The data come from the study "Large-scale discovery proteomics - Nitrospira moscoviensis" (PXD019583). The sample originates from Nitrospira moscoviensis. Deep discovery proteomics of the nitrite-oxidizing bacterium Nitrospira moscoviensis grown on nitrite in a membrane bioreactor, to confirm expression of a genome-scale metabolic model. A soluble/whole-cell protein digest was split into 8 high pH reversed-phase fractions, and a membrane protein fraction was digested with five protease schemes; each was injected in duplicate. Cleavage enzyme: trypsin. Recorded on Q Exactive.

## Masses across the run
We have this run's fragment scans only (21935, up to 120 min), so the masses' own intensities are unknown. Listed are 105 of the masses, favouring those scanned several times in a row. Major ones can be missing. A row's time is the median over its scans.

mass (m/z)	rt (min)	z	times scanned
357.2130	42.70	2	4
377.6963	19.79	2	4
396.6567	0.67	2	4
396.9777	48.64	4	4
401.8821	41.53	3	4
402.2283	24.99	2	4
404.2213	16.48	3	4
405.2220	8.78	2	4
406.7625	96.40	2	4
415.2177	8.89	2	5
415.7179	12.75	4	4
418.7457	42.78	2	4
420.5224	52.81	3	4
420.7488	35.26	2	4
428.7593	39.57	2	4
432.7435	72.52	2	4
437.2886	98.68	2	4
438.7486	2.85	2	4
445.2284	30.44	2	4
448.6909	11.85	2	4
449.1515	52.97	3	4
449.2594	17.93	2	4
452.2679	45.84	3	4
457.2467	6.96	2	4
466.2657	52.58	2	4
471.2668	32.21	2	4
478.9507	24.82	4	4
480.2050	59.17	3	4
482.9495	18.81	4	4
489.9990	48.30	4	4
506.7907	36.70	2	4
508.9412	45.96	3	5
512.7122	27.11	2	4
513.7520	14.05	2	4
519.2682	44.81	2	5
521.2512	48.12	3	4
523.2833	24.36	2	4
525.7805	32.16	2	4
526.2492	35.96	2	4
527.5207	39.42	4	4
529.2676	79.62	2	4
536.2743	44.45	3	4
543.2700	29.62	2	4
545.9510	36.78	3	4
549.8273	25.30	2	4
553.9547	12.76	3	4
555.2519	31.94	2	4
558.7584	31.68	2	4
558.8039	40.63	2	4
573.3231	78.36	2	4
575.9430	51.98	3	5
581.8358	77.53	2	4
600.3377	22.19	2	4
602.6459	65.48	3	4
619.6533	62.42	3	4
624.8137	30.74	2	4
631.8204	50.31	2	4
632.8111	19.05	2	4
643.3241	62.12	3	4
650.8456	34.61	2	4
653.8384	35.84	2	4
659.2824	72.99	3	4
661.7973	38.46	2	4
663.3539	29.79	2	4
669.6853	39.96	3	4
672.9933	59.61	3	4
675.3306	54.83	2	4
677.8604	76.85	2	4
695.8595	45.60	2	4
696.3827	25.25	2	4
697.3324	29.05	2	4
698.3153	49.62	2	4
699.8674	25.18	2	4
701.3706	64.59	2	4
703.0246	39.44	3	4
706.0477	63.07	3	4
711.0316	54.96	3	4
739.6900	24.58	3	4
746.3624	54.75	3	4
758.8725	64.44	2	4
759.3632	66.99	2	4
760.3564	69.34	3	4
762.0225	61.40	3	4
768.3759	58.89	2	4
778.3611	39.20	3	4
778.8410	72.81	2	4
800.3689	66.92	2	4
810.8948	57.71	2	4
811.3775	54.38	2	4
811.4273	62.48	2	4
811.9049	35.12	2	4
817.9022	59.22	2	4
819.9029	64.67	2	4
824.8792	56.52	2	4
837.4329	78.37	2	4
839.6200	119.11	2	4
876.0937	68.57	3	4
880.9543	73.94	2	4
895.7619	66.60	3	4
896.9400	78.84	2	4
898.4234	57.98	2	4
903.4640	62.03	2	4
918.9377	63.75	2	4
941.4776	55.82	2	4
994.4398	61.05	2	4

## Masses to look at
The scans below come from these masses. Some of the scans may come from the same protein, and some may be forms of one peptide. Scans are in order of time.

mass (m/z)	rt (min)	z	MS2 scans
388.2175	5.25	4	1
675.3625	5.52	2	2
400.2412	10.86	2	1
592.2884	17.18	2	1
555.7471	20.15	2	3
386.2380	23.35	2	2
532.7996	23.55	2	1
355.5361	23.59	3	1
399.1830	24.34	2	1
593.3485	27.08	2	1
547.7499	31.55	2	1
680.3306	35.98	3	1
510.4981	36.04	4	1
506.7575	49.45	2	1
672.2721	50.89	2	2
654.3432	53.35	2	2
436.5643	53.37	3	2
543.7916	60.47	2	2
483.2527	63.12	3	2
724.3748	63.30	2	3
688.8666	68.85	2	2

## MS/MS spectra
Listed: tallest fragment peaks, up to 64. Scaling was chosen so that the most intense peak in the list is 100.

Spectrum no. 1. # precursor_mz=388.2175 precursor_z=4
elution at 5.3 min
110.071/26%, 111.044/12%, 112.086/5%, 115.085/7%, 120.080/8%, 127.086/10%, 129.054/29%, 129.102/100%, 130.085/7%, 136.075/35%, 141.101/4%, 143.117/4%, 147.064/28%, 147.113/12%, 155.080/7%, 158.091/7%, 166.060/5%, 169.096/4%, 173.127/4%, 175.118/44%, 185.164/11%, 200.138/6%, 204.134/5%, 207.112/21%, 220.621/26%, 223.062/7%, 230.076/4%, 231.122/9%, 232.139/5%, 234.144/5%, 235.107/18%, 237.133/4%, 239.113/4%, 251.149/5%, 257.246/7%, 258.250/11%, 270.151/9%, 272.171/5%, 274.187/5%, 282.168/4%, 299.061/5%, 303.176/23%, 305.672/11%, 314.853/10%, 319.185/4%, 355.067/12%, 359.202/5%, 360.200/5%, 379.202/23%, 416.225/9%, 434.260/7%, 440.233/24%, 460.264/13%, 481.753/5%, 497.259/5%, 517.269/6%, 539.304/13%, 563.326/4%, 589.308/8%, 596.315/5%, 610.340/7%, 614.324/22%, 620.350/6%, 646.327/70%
Annotation: y1 +R = 175.12 | y3 +PS = 359.20 | y4 +G = 416.23 | y5 +T = 517.27 | y6 +P = 614.32 | b2 +AK = 200.14 | y1-NH3 = 158.09 | y6-H2O = 596.32 | b3-H2O = 319.19 | Imm-H = 110.07 | Imm-R-NH3 = 112.09
Putative IDs:
* AKHLTQGAKPTGPSR as its M+1 isotope	moderate, 75%
Source protein: DNA-directed RNA polymerase subunit omega (rpoZ, A0A0K2GC18), if the peptide is right

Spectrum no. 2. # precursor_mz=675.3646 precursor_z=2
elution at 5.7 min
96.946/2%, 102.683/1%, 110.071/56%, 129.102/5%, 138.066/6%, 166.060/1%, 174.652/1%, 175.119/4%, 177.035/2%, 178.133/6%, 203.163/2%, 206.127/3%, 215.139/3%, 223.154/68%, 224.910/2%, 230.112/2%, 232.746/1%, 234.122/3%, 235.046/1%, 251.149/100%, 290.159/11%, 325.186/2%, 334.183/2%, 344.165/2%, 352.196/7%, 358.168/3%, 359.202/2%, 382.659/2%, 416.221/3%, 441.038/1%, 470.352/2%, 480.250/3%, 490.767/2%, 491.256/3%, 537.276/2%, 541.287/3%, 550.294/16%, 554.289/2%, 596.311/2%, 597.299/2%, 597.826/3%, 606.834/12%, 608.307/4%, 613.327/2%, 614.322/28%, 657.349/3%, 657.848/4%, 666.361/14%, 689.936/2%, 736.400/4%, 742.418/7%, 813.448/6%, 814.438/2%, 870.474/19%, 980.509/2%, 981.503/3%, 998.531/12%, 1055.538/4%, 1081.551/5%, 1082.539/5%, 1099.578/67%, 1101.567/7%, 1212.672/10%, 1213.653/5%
Annotation: y1 +R = 175.12 | y3 +PS = 359.20 | y4 +G = 416.22 | y6 +PT = 614.32 | y7 +K = 742.42 | y8 +A = 813.45 | y9 +G = 870.47 | y10 +Q = 998.53 | y11 +T = 1099.58 | y11^2+ = 550.29 | y12 +L = 1212.67 | y12^2+ = 606.83 | b2 +HL = 251.15 | b3 +T = 352.20 | b4 +Q = 480.25 | b5 +G = 537.28 | b6 +A = 608.31 | b7 +K = 736.40 | y6-H2O = 596.31 | y6-NH3 = 597.30 | y10-H2O = 980.51 | y10-NH3 = 981.50 | y10-H2O^2+ = 490.77 | y10-NH3^2+ = 491.26 | y11-NH3 = 1082.54 | y11-H2O^2+ = 541.29 | y12-H2O^2+ = 597.83 | b3-H2O = 334.18 | a2 = 223.15 | p-H2O^2+ = 666.36 | internal LT = 215.14 | internal TQ = 230.11 | internal TQGA = 358.17 | Imm-H = 110.07
Putative IDs:
* HLTQGAKPTGPSR	very high, 99%
Source protein: DNA-directed RNA polymerase subunit omega (rpoZ, A0A0K2GC18)

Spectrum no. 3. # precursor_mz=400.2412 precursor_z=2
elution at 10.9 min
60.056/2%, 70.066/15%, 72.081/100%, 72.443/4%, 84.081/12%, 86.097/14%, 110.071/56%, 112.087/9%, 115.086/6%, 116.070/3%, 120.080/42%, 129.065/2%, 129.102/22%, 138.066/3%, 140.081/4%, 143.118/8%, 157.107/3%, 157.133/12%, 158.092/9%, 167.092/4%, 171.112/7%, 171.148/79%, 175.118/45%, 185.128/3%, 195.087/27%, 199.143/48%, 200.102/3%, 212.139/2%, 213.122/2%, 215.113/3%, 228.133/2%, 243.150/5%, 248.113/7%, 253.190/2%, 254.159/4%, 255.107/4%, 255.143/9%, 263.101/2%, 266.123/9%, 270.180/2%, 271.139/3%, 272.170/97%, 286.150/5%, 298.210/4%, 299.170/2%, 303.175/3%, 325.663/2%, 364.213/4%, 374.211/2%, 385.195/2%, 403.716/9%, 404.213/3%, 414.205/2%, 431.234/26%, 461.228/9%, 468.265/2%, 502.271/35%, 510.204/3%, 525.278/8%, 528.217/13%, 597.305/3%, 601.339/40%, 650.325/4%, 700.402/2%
Annotation: y1 +R = 175.12 | y3 +AG = 303.18 | y4 +A = 374.21 | y5 +G = 431.23 | y6 +A = 502.27 | y7 +V = 601.34 | y8 +V = 700.40 | b2 +VV = 199.14 | b3 +V = 298.21 | y1-H2O = 157.11 | y1-NH3 = 158.09 | y2-NH3 = 215.11 | y3-NH3 = 286.15 | y5-NH3 = 414.21 | a2 = 171.15 | internal AG = 129.07 | internal VA-CO = 143.12 | internal VA = 171.11 | internal AGA = 200.10 | internal VAG = 228.13 | internal VVA = 270.18 | internal AGAA = 271.14 | internal VAGA = 299.17 | Imm-V = 72.08 | Imm-R-NH3 = 112.09
Putative IDs:
* VVVAGAAGR	very high, 99%
Source protein: 4-hydroxy-tetrahydrodipicolinate reductase (dapB, A0A0K2G7A9)

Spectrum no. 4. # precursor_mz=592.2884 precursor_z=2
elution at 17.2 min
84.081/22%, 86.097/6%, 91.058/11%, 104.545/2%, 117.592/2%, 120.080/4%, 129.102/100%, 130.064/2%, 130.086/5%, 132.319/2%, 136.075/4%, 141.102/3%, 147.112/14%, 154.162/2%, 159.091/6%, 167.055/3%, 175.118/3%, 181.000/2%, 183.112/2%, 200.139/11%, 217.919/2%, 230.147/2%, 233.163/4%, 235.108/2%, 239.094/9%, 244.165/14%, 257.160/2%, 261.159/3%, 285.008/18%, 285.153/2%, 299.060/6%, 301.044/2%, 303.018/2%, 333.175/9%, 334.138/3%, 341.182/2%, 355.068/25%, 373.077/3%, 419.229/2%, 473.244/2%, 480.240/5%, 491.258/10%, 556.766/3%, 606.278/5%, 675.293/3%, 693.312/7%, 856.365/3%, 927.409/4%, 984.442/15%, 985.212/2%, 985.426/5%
Annotation: y1 +K = 147.11 | y5 = 606.28 | y7 +YS = 856.37 | y8 +A = 927.41 | y9 +G = 984.44 | y10^2+ +K = 556.77 | b2 +AK = 200.14 | b3 +G = 257.16 | b5 +AY = 491.26 | b7 +SN(deam) = 693.31 | y1-H2O = 129.10 | y1-NH3 = 130.09 | b2-NH3 = 183.11 | b5-H2O = 473.24 | b7-H2O = 675.29 | Imm-K-NH3 = 84.08 | Imm-Y = 136.08 | Imm-W = 159.09
Putative IDs:
* AKGAYSN(deam)GTWK	high, 95%
Source protein: Putative nitrite oxidoreductase, membrane subunit (NITMOv2_0740, A0A0K2G877)

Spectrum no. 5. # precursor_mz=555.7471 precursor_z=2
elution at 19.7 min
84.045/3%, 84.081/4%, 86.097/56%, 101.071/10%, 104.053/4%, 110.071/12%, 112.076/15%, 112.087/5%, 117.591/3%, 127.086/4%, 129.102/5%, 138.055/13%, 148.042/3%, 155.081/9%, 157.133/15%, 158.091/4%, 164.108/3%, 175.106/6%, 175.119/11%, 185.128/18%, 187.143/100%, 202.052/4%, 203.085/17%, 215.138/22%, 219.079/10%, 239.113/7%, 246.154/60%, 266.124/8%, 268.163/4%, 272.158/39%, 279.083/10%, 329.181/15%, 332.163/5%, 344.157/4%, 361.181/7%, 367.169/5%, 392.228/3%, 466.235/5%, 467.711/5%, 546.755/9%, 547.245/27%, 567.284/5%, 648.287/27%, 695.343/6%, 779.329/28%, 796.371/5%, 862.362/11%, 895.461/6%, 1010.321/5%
Annotation: y1 +R = 175.12 | y2 +A = 246.15 | y3 +D = 361.18 | y5 +GE = 547.25 | y6 +T = 648.29 | y7 +M = 779.33 | b2 +LA = 185.13 | b3 +M(ox) = 332.16 | y1-NH3 = 158.09 | y3-NH3 = 344.16 | y8-CH4SO = 862.36 | b3-CH4SO = 268.16 | a2 = 157.13 | Imm-E-H2O = 84.05 | Imm-L/I = 86.10 | Imm-M = 104.05 | Imm-R-NH3 = 112.09
Putative IDs:
* LAM(ox)MTGEDAR	very high, 99%
Source protein: DNA-directed RNA polymerase subunit omega (rpoZ, A0A0K2GC18)

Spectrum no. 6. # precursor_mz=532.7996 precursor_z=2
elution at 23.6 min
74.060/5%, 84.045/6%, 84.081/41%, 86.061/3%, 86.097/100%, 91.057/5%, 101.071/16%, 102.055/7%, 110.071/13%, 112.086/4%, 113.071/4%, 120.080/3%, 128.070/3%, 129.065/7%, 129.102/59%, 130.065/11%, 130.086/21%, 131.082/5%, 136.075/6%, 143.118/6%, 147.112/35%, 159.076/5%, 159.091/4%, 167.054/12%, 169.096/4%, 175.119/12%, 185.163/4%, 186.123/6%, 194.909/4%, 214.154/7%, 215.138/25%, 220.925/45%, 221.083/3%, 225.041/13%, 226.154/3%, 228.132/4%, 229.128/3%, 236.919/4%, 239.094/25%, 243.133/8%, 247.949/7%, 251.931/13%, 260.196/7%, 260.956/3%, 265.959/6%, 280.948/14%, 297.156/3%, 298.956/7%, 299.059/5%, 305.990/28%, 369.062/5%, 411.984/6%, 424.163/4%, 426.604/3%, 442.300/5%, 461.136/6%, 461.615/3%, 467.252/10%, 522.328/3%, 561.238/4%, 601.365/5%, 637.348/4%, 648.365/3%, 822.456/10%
Annotation: y1 +K = 147.11 | y2 +I = 260.20 | y4 +YV = 522.33 | y5 +D = 637.35 | y7 +GK = 822.46 | b2 +LE = 243.13 | y1-H2O = 129.10 | y1-NH3 = 130.09 | y8-H2O^2+ = 467.25 | a2 = 215.14 | Imm-E-H2O = 84.05 | Imm-K-NH3 = 84.08 | Imm-L/I = 86.10 | Imm-E = 102.06 | Imm-Y = 136.08
Putative IDs:
* LEGKDYVIK	very high, 98%
Source protein: Ribosome-binding ATPase YchF (ychF, A0A0K2G823)

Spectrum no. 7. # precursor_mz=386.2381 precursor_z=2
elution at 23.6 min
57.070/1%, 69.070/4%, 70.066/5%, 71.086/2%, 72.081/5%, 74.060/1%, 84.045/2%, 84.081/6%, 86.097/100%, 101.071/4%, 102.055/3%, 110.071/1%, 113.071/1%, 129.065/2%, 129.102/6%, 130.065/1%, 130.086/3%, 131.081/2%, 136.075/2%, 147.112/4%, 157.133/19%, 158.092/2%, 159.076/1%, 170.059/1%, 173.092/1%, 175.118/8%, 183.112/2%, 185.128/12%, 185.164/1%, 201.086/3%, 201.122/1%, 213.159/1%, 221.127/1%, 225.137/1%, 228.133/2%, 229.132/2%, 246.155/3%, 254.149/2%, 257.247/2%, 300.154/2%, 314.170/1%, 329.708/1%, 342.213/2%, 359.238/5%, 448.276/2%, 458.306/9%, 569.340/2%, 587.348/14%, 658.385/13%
Annotation: y1 +R = 175.12 | y2 +A = 246.16 | y3 +L = 359.24 | y4 +V = 458.31 | y5 +E = 587.35 | y6 +A = 658.39 | b2 +IA = 185.13 | b3 +E = 314.17 | y1-NH3 = 158.09 | y3-NH3 = 342.21 | y5-H2O = 569.34 | a2 = 157.13 | internal AE-CO = 173.09 | internal VL-CO = 185.16 | internal AE = 201.09 | internal VL = 213.16 | internal AEV = 300.15 | Imm-V = 72.08 | Imm-E-H2O = 84.05 | Imm-L/I = 86.10 | Imm-E = 102.06
Putative IDs:
* IAEVLAR	very high, 99%
Source protein: 4-hydroxy-tetrahydrodipicolinate reductase (dapB, A0A0K2G7A9)

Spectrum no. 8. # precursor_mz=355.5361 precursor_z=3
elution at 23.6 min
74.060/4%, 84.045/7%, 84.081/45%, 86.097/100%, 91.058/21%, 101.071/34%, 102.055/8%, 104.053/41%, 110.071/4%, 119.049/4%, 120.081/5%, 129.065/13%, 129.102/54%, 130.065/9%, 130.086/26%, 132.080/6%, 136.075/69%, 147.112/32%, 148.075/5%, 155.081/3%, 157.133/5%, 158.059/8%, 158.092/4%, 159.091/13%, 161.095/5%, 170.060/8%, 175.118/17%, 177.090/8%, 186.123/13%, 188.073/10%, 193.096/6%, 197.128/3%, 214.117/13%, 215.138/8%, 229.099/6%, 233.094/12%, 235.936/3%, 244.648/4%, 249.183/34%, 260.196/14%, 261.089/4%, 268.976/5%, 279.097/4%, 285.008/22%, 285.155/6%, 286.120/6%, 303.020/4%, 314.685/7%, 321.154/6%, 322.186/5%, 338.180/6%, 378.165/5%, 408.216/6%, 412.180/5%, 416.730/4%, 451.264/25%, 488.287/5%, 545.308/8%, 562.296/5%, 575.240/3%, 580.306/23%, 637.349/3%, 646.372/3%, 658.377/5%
Same neutral mass as scan 6, at another charge and at about the same time. The peaks in common include that scan's y1, y2 and y5.
Annotation: y1 +K = 147.11 | y1^2+ = 74.06 | y2 +I = 260.20 | y5 +DYV = 637.35 | y1-H2O = 129.10 | y1-NH3 = 130.09 | a2 = 215.14 | internal DYV = 378.17 | Imm-E-H2O = 84.05 | Imm-K-NH3 = 84.08 | Imm-L/I = 86.10 | Imm-E = 102.06 | Imm-Y = 136.08
Putative IDs:
* LEGKDYVIK	high, 85%
Source protein: Ribosome-binding ATPase YchF (ychF, A0A0K2G823)

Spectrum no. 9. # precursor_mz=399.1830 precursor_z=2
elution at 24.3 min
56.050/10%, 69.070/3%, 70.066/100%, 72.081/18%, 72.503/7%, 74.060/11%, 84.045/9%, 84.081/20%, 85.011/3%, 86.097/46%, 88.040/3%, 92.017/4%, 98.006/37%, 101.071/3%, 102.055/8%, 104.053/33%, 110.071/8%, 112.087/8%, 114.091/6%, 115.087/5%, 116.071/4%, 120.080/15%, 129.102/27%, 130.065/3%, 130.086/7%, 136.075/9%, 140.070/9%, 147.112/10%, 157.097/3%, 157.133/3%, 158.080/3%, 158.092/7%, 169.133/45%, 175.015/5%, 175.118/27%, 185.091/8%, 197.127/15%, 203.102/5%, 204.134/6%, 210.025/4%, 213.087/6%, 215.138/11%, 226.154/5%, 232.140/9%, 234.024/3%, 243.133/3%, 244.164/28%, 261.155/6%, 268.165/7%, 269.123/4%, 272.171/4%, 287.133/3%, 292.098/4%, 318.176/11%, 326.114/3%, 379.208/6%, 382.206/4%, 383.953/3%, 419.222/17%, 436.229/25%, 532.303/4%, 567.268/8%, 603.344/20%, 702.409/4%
Annotation: y1 +R = 175.12 | y2 +G = 232.14 | y3 +F = 379.21 | y4 +G = 436.23 | y5 +M = 567.27 | y1-NH3 = 158.09 | b2-H2O = 213.09 | a1 = 102.06 | a2 = 203.10 | Imm-T = 74.06 | Imm-E-H2O = 84.05 | Imm-M = 104.05 | Imm-R-NH3 = 112.09 | Imm-F = 120.08
Putative IDs:
* ETMGFGR	very high, 99%
Source protein: Multidrug resistance ABC transporter ATP-binding and permease (NITMOv2_2407, A0A0K2GDZ0)

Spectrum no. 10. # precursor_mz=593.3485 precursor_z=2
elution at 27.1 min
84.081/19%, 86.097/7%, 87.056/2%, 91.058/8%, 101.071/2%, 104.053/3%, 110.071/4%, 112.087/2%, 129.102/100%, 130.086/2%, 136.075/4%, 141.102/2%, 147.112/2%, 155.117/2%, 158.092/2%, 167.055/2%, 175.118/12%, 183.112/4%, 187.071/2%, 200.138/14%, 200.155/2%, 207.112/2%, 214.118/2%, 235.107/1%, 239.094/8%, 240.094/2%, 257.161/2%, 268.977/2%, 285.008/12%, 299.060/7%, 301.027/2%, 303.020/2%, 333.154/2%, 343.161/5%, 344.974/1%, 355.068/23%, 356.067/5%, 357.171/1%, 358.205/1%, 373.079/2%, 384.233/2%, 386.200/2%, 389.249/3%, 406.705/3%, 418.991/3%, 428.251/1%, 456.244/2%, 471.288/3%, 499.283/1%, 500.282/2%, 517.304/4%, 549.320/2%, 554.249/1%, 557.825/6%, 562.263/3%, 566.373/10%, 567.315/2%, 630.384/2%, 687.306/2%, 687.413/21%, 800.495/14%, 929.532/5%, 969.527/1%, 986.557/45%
Annotation: y1 +R = 175.12 | y3 +TI = 389.25 | y4 +Q = 517.30 | y5 +I = 630.38 | y6 +G = 687.41 | y7 +I = 800.50 | y8 +E = 929.53 | y9 +G = 986.56 | y10^2+ +K = 557.83 | b2 +AK = 200.14 | b3 +G = 257.16 | b4 +E = 386.20 | b5 +I = 499.28 | y1-NH3 = 158.09 | y4-NH3 = 500.28 | y9-NH3 = 969.53 | y10-NH3^2+ = 549.32 | b2-NH3 = 183.11 | a4 = 358.21 | a5 = 471.29 | internal KGEI = 428.25 | Imm-K-NH3 = 84.08 | Imm-L/I = 86.10 | Imm-Q = 101.07 | Imm-R-NH3 = 112.09
Putative IDs:
* AKGEIGIQTIR	very high, 99%
Source protein: 4-hydroxy-tetrahydrodipicolinate reductase (dapB, A0A0K2G7A9)

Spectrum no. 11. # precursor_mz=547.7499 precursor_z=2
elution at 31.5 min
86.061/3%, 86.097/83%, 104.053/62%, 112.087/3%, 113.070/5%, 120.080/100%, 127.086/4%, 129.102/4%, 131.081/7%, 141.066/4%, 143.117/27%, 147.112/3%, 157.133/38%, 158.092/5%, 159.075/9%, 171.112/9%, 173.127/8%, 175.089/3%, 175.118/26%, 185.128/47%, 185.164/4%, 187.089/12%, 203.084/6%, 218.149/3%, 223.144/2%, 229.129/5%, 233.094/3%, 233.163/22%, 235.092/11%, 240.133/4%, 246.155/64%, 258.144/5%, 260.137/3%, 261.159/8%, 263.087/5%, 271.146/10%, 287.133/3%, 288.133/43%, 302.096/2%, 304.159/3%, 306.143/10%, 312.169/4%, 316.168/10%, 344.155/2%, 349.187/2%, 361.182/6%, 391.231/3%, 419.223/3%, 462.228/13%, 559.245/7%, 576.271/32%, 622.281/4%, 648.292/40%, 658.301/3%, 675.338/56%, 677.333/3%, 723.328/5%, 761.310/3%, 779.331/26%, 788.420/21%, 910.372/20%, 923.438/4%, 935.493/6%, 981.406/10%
Compared with scan 5, the neutral mass is about 15.99 Da lighter. Recurring here: that scan's b2, y1, y2, y3, y6 and y7. Shifted by that mass: that scan's b3 to 316.17.
Annotation: y1 +R = 175.12 | y2 +A = 246.16 | y3 +D = 361.18 | y6 +TGE = 648.29 | y7 +M = 779.33 | y8 +M = 910.37 | y9 +A = 981.41 | b2 +LA = 185.13 | b3 +M = 316.17 | y1-NH3 = 158.09 | y2-NH3 = 229.13 | y3-NH3 = 344.16 | a2 = 157.13 | internal AM-CO = 175.09 | internal AM = 203.08 | internal MT = 233.09 | internal MM-CO = 235.09 | internal MM = 263.09 | internal GED = 302.10 | Imm-L/I = 86.10 | Imm-M = 104.05 | Imm-R-NH3 = 112.09
Putative IDs:
* LAMMTGEDAR	very high, 99%
Source protein: DNA-directed RNA polymerase subunit omega (rpoZ, A0A0K2GC18)
Likely interfering peptide: GTFIVNGTER/2 at m/z 547.28, with b2 = 159.08 | y2 = 304.16 | b3 = 306.14 | y4 = 462.23 | y5 = 576.27 | y6 = 675.34 | y7 = 788.42 | y8 = 935.49

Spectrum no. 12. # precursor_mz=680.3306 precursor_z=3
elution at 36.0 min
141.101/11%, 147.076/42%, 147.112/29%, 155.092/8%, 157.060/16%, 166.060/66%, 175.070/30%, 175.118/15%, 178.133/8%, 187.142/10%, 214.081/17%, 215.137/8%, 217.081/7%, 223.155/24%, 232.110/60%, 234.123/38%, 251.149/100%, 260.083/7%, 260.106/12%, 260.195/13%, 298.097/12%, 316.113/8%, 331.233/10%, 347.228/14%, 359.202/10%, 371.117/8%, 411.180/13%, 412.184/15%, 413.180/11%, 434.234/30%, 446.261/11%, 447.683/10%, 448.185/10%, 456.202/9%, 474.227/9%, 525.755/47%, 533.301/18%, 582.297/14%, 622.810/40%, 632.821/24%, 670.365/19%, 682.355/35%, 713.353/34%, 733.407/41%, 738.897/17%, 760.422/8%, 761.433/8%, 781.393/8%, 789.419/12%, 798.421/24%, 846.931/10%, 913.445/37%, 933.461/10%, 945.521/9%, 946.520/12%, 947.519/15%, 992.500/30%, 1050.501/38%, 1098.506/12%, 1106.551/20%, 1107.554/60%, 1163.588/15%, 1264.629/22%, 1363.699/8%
Annotation: y1 +R = 175.12 | y4 +GTT = 434.23 | y5 +V = 533.30 | y6 +H = 670.37 | y7 +Q = 798.42 | y8 +D = 913.45 | y9 +H = 1050.50 | y9^2+ = 525.76 | y10 +L = 1163.59 | y10^2+ = 582.30 | y11 +T = 1264.63 | y11^2+ = 632.82 | y12 +V = 1363.70 | y12^2+ = 682.36 | y13^2+ +L = 738.90 | y14^2+ +T = 789.42 | y15^2+ +D = 846.93 | b2 +SS = 175.07 | y3-H2O = 359.20 | y7-NH3 = 781.39 | b2-H2O = 157.06 | b3-H2O = 214.08 | a2 = 147.08
Putative IDs:
* SSGDDTLVTLHDQHVGTTR	very high, 99%
Source protein: Putative Peptidase U62, TldE-like (NITMOv2_4830, A0A0K2GJR6)

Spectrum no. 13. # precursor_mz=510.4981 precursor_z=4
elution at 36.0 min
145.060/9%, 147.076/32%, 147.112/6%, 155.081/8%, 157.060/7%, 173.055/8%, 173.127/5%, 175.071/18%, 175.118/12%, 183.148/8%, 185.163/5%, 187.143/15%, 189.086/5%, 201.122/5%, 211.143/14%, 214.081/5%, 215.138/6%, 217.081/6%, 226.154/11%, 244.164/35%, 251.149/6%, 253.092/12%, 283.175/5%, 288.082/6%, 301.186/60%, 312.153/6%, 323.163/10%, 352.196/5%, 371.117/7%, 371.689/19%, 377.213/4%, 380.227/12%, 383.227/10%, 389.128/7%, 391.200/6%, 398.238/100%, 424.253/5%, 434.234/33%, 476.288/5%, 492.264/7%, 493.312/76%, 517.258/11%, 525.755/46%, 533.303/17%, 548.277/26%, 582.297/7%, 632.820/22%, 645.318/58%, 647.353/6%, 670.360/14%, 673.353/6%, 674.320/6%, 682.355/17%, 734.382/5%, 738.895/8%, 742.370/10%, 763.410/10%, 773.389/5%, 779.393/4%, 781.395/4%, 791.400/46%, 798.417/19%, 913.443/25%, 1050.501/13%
Same neutral mass as scan 12, at another charge and at about the same time. Shared peaks include scan 12's y7, y8, y9, y9^2+, y10^2+, y11^2+, y12^2+ and y13^2+.
Annotation: y1 +R = 175.12 | y3 +TT = 377.21 | y4 +G = 434.23 | y5 +V = 533.30 | y6 +H = 670.36 | y7 +Q = 798.42 | y8 +D = 913.44 | y9 +H = 1050.50 | y9^2+ = 525.76 | y10^2+ +L = 582.30 | y11^2+ +T = 632.82 | y12^2+ +V = 682.36 | y13^2+ +L = 738.90 | b2 +SS = 175.07 | y7-NH3 = 781.40 | y7-NH3^2+ = 391.20 | y12-H2O^2+ = 673.35 | b2-H2O = 157.06 | b3-H2O = 214.08 | a2 = 147.08 | internal GDD = 288.08 | internal TLH = 352.20 | internal GDDT = 389.13
Putative IDs:
* SSGDDTLVTLHDQHVGTTR	very high, 99%
Source protein: Putative Peptidase U62, TldE-like (NITMOv2_4830, A0A0K2GJR6)

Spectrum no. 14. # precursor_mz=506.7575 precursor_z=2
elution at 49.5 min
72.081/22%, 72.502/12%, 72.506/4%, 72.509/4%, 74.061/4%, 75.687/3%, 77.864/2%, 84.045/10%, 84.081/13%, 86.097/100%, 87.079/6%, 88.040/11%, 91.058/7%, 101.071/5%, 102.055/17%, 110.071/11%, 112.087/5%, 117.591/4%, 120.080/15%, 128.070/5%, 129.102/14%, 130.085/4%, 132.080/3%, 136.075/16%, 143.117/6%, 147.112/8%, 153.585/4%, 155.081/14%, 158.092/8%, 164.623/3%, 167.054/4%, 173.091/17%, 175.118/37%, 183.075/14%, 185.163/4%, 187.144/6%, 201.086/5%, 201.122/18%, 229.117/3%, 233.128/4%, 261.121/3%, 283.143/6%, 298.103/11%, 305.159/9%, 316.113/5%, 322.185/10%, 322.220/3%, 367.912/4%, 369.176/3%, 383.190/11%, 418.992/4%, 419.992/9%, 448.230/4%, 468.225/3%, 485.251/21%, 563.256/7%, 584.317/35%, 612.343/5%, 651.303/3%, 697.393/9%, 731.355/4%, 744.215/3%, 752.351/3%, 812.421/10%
Annotation: y1 +R = 175.12 | y2 +F = 322.19 | y3 +Y = 485.25 | y4 +V = 584.32 | y5 +I = 697.39 | y6 +D = 812.42 | b2 +EA = 201.09 | b3 +D = 316.11 | y1-NH3 = 158.09 | y2-NH3 = 305.16 | y3-NH3 = 468.23 | b2-H2O = 183.08 | b3-H2O = 298.10 | a1 = 102.06 | a2 = 173.09 | internal DI-CO = 201.12 | internal DI = 229.12 | Imm-V = 72.08 | Imm-E-H2O = 84.05 | Imm-L/I = 86.10 | Imm-D = 88.04 | Imm-R-NH3 = 112.09 | Imm-F = 120.08 | Imm-Y = 136.08
Putative IDs:
* EADIVYFR	very high, 99%
Source protein: Ribosome-binding ATPase YchF (ychF, A0A0K2G823)

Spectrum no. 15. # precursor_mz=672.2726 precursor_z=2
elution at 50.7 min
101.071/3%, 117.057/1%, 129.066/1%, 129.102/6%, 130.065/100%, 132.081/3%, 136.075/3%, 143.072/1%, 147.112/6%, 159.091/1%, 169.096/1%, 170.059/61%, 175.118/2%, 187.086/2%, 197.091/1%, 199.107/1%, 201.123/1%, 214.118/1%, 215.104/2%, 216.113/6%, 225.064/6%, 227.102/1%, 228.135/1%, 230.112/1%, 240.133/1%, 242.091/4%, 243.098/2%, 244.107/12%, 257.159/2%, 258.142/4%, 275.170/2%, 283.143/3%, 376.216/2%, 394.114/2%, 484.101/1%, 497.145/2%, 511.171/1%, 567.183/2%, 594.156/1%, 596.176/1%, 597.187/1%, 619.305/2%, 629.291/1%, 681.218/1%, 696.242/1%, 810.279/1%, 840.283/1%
Annotation: -
Putative IDs: not identified

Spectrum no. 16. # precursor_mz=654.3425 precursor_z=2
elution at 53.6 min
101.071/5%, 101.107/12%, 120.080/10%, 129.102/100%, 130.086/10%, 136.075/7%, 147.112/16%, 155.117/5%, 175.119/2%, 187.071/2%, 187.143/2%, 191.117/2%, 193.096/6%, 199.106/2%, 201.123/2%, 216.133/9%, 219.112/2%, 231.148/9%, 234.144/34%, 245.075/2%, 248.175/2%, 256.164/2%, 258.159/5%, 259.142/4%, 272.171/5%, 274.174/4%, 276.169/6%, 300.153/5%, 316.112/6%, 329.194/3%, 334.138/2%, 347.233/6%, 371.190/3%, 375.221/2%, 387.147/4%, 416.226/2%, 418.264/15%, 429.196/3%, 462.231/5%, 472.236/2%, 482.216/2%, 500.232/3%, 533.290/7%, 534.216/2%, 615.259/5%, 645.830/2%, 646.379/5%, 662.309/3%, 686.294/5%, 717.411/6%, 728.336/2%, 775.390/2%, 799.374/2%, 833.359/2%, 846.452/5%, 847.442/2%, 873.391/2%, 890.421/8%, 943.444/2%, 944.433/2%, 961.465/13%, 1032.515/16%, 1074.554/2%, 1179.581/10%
Annotation: y1 +K = 147.11 | y2 +S = 234.14 | y4 +AL = 418.26 | y5 +D = 533.29 | y6 +L = 646.38 | y7 +A = 717.41 | y8 +E = 846.45 | y10 +AD = 1032.52 | y11 +F = 1179.58 | b2 +KF = 276.17 | b4 +AD = 462.23 | b6 +EA = 662.31 | b7 +L = 775.39 | b8 +D = 890.42 | b9 +A = 961.47 | y1-H2O = 129.10 | y1-NH3 = 130.09 | y2-H2O = 216.13 | b2-H2O = 258.16 | b2-NH3 = 259.14 | b3-H2O = 329.19 | b8-NH3 = 873.39 | b9-H2O = 943.44 | b9-NH3 = 944.43 | a1 = 101.11 | a2 = 248.18 | p-NH3^2+ = 645.83 | internal AD = 187.07 | internal FA-CO = 191.12 | internal LS = 201.12 | internal FA = 219.11 | internal DE = 245.08 | internal ALD = 300.15 | internal ADE = 316.11 | internal FAD = 334.14 | internal ALDA = 371.19 | internal ADEA = 387.15 | internal DEAL = 429.20 | Imm-F = 120.08
Putative IDs:
* KFADEALDALSK	very high, 99%
Source protein: ATP synthase subunit b (atpF, A0A0K2GI75)

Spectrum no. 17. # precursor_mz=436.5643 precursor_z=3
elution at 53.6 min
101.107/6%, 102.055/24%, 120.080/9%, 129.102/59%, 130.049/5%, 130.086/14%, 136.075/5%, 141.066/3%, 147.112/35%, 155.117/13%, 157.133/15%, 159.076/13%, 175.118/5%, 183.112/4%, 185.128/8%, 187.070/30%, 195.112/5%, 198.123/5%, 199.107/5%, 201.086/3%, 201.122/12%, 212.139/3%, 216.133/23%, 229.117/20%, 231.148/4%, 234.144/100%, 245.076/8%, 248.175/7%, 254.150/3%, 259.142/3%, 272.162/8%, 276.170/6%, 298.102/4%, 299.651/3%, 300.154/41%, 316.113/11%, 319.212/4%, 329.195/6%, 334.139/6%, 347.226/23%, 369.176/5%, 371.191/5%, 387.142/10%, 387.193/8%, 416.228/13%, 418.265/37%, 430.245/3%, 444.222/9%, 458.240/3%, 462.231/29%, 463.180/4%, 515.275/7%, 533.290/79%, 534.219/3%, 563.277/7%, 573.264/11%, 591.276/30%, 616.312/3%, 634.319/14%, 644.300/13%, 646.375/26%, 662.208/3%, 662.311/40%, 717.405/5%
Same neutral mass as scan 16, in a different charge state and at about the same time. Shared peaks include that scan's b4, b6, y1, y2, y4, y5, y6 and y7.
Annotation: y1 +K = 147.11 | y2 +S = 234.14 | y3 +L = 347.23 | y4 +A = 418.27 | y5 +D = 533.29 | y6 +L = 646.38 | y7 +A = 717.41 | b2 +KF = 276.17 | b4 +AD = 462.23 | b5 +E = 591.28 | b6 +A = 662.31 | y1-H2O = 129.10 | y1-NH3 = 130.09 | y2-H2O = 216.13 | y4-NH3^2+ = 201.12 | y5-H2O = 515.28 | b2-NH3 = 259.14 | b3-H2O = 329.20 | b4-H2O = 444.22 | b5-H2O = 573.26 | b6-H2O = 644.30 | a1 = 101.11 | a2 = 248.18 | a3 = 319.21 | a5 = 563.28 | a6 = 634.32 | internal AL-CO = 157.13 | internal AD-CO = 159.08 | internal AL = 185.13 | internal AD = 187.07 | internal EA = 201.09 | internal LD = 229.12 | internal DE = 245.08 | internal ALS-H2O = 254.15 | internal ALS = 272.16 | internal ADE-H2O = 298.10 | internal ALD = 300.15 | internal ADE = 316.11 | internal FAD = 334.14 | internal ALDA = 371.19 | internal FADE = 463.18 | Imm-E = 102.06 | Imm-F = 120.08
Putative IDs:
* KFADEALDALSK	very high, 99%
Source protein: ATP synthase subunit b (atpF, A0A0K2GI75)

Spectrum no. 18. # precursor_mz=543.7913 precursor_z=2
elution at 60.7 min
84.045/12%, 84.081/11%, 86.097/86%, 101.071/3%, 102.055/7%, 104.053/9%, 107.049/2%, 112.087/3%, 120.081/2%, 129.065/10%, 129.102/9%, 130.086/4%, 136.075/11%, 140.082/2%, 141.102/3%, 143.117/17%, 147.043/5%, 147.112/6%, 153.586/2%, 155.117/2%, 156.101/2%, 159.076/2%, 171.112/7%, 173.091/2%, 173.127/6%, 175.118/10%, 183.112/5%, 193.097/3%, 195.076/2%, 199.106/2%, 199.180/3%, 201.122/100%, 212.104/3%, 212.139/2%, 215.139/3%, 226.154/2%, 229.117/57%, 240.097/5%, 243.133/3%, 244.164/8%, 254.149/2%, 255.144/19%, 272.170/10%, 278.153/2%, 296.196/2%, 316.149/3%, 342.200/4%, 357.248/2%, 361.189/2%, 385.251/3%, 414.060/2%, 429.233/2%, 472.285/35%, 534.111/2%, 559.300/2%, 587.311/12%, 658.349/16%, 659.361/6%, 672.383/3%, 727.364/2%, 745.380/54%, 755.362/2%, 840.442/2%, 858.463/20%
Annotation: y1 +R = 175.12 | y2 +P = 272.17 | y3 +L = 385.25 | y4 +S = 472.29 | y5 +D = 587.31 | y6 +A = 658.35 | y7 +S = 745.38 | y8 +L = 858.46 | b2 +DL = 229.12 | b3 +L = 342.20 | b4 +S = 429.23 | y2-NH3 = 255.14 | y7-H2O = 727.36 | a2 = 201.12 | internal SA = 159.08 | internal DSL = 316.15 | Imm-L/I = 86.10 | Imm-R-NH3 = 112.09
Putative IDs:
* DLLSADSLPR	very high, 99%
Source protein: Farnesyl-diphosphate farnesyltransferase (NITMOv2_1134, A0A0K2G9E9)

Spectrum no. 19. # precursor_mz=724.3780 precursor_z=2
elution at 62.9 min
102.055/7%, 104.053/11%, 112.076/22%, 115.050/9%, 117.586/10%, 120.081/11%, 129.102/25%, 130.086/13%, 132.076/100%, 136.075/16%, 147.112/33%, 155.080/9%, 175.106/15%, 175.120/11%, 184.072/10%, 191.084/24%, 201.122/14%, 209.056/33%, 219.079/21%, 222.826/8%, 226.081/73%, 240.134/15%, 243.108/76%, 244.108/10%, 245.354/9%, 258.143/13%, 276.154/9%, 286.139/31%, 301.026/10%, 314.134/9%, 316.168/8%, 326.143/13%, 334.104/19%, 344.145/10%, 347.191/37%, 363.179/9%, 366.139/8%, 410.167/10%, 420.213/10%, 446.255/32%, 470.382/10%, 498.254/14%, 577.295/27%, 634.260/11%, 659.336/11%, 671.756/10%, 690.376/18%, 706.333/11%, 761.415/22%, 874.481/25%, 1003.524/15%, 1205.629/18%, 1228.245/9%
Annotation: y1 +K = 147.11 | y2 +E = 276.15 | y3 +A = 347.19 | y4 +V = 446.26 | y5 +M = 577.30 | y6 +L = 690.38 | y7 +A = 761.42 | y8 +L = 874.48 | y9 +E = 1003.52 | y11 +TT = 1205.63 | b2 +NQ = 243.11 | y1-H2O = 129.10 | y1-NH3 = 130.09 | y2-H2O = 258.14 | b2-NH3 = 226.08 | b3-H2O = 326.14 | internal ALM = 316.17 | Imm-E = 102.06 | Imm-M = 104.05
Putative IDs:
* NQTTELALMVAEK	high, 90%
Source protein: ATP synthase subunit b (atpF, A0A0K2GI75)

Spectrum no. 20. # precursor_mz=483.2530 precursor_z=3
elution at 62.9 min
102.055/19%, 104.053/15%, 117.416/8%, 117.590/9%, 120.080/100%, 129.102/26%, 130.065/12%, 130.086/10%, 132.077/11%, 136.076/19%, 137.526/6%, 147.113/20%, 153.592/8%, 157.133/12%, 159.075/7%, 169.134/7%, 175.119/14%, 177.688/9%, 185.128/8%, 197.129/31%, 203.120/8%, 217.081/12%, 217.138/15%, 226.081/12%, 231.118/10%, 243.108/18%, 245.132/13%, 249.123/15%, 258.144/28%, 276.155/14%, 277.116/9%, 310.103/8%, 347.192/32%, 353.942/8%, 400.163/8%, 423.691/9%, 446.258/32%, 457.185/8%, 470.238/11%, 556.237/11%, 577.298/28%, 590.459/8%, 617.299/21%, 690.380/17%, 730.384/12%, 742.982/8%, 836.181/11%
The same neutral mass as scan 19, at another charge and at about the same time. Recurring here: scan 19's b2, y1, y2, y3, y4, y5 and y6.
Annotation: y1 +K = 147.11 | y2 +E = 276.16 | y3 +A = 347.19 | y4 +V = 446.26 | y5 +M = 577.30 | y6 +L = 690.38 | b2 +NQ = 243.11 | y1-H2O = 129.10 | y1-NH3 = 130.09 | y2-H2O = 258.14 | b2-NH3 = 226.08 | b5-H2O = 556.24 | Imm-E = 102.06 | Imm-M = 104.05
Putative IDs:
* NQTTELALMVAEK	very high, 99%
Source protein: ATP synthase subunit b (atpF, A0A0K2GI75)

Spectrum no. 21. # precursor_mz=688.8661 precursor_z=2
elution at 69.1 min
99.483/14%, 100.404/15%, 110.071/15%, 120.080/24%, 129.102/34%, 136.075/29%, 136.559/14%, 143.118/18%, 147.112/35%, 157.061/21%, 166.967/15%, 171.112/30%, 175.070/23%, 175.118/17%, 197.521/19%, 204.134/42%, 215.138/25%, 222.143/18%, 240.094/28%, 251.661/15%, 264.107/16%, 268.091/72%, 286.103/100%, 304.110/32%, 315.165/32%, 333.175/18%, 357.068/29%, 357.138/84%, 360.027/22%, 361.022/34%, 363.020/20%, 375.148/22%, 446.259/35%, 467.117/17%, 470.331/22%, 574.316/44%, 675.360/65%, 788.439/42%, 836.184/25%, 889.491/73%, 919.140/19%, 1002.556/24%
Annotation: y1 +K = 147.11 | y2 +G = 204.13 | y3 +E = 333.18 | y4 +L = 446.26 | y6 +GA = 574.32 | y7 +T = 675.36 | y8 +L = 788.44 | y9 +T = 889.49 | b3 +DST = 304.11 | b4 +A = 375.15 | y1-H2O = 129.10 | y3-H2O = 315.17 | b3-H2O = 286.10 | b4-H2O = 357.14 | a2 = 175.07 | internal LT = 215.14
Putative IDs:
* DSTALTLTGALEGK	very high, 99%
Source protein: 4-hydroxy-tetrahydrodipicolinate reductase (dapB, A0A0K2G7A9)

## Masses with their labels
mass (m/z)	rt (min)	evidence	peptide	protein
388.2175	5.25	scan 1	AKHLTQGAKPTGPSR as its M+1 isotope (uncertain)	rpoZ, if the peptide is right
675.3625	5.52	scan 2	HLTQGAKPTGPSR	rpoZ
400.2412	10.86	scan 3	VVVAGAAGR	dapB
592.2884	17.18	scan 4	AKGAYSN(deam)GTWK	Putative nitrite oxidoreductase, membrane subunit (A0A0K2G877)
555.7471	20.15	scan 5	LAM(ox)MTGEDAR	rpoZ
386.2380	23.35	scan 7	IAEVLAR	dapB
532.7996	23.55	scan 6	LEGKDYVIK	ychF
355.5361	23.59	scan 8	LEGKDYVIK	ychF
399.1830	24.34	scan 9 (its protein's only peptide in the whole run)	ETMGFGR	Multidrug resistance ABC transporter ATP-binding and permease (A0A0K2GDZ0) (rests on one peptide)
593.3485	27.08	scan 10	AKGEIGIQTIR	dapB
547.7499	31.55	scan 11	LAMMTGEDAR	rpoZ
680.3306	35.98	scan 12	SSGDDTLVTLHDQHVGTTR	Putative Peptidase U62, TldE-like (A0A0K2GJR6)
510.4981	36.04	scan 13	SSGDDTLVTLHDQHVGTTR	Putative Peptidase U62, TldE-like (A0A0K2GJR6)
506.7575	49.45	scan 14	EADIVYFR	ychF
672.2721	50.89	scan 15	no label	-
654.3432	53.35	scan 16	KFADEALDALSK	atpF
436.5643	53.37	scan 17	KFADEALDALSK	atpF
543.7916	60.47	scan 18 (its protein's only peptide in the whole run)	DLLSADSLPR	Farnesyl-diphosphate farnesyltransferase (A0A0K2G9E9) (rests on one peptide)
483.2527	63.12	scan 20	NQTTELALMVAEK	atpF
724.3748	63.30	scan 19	NQTTELALMVAEK	atpF
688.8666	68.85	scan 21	DSTALTLTGALEGK	dapB

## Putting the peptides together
- Scans 2, 5 and 11: 2 peptides of DNA-directed RNA polymerase subunit omega (rpoZ, A0A0K2GC18). These scans cover residues 32-44 and 87-96 of its 121 residues. Scan 1 may belong here too.
- Scans 3, 7, 10 and 21: 4 peptides of 4-hydroxy-tetrahydrodipicolinate reductase (dapB, A0A0K2G7A9). These scans cover residues 4-12, 23-36, 170-176 and 198-208 of its 267 residues.
- Scans 6, 8 and 14: 2 peptides of Ribosome-binding ATPase YchF (ychF, A0A0K2G823). These scans cover residues 344-360 of its 363 residues.
- Scans 16, 17, 19 and 20: 2 peptides of ATP synthase subunit b (atpF, A0A0K2GI75). These scans cover residues 128-140 and 153-164 of its 168 residues.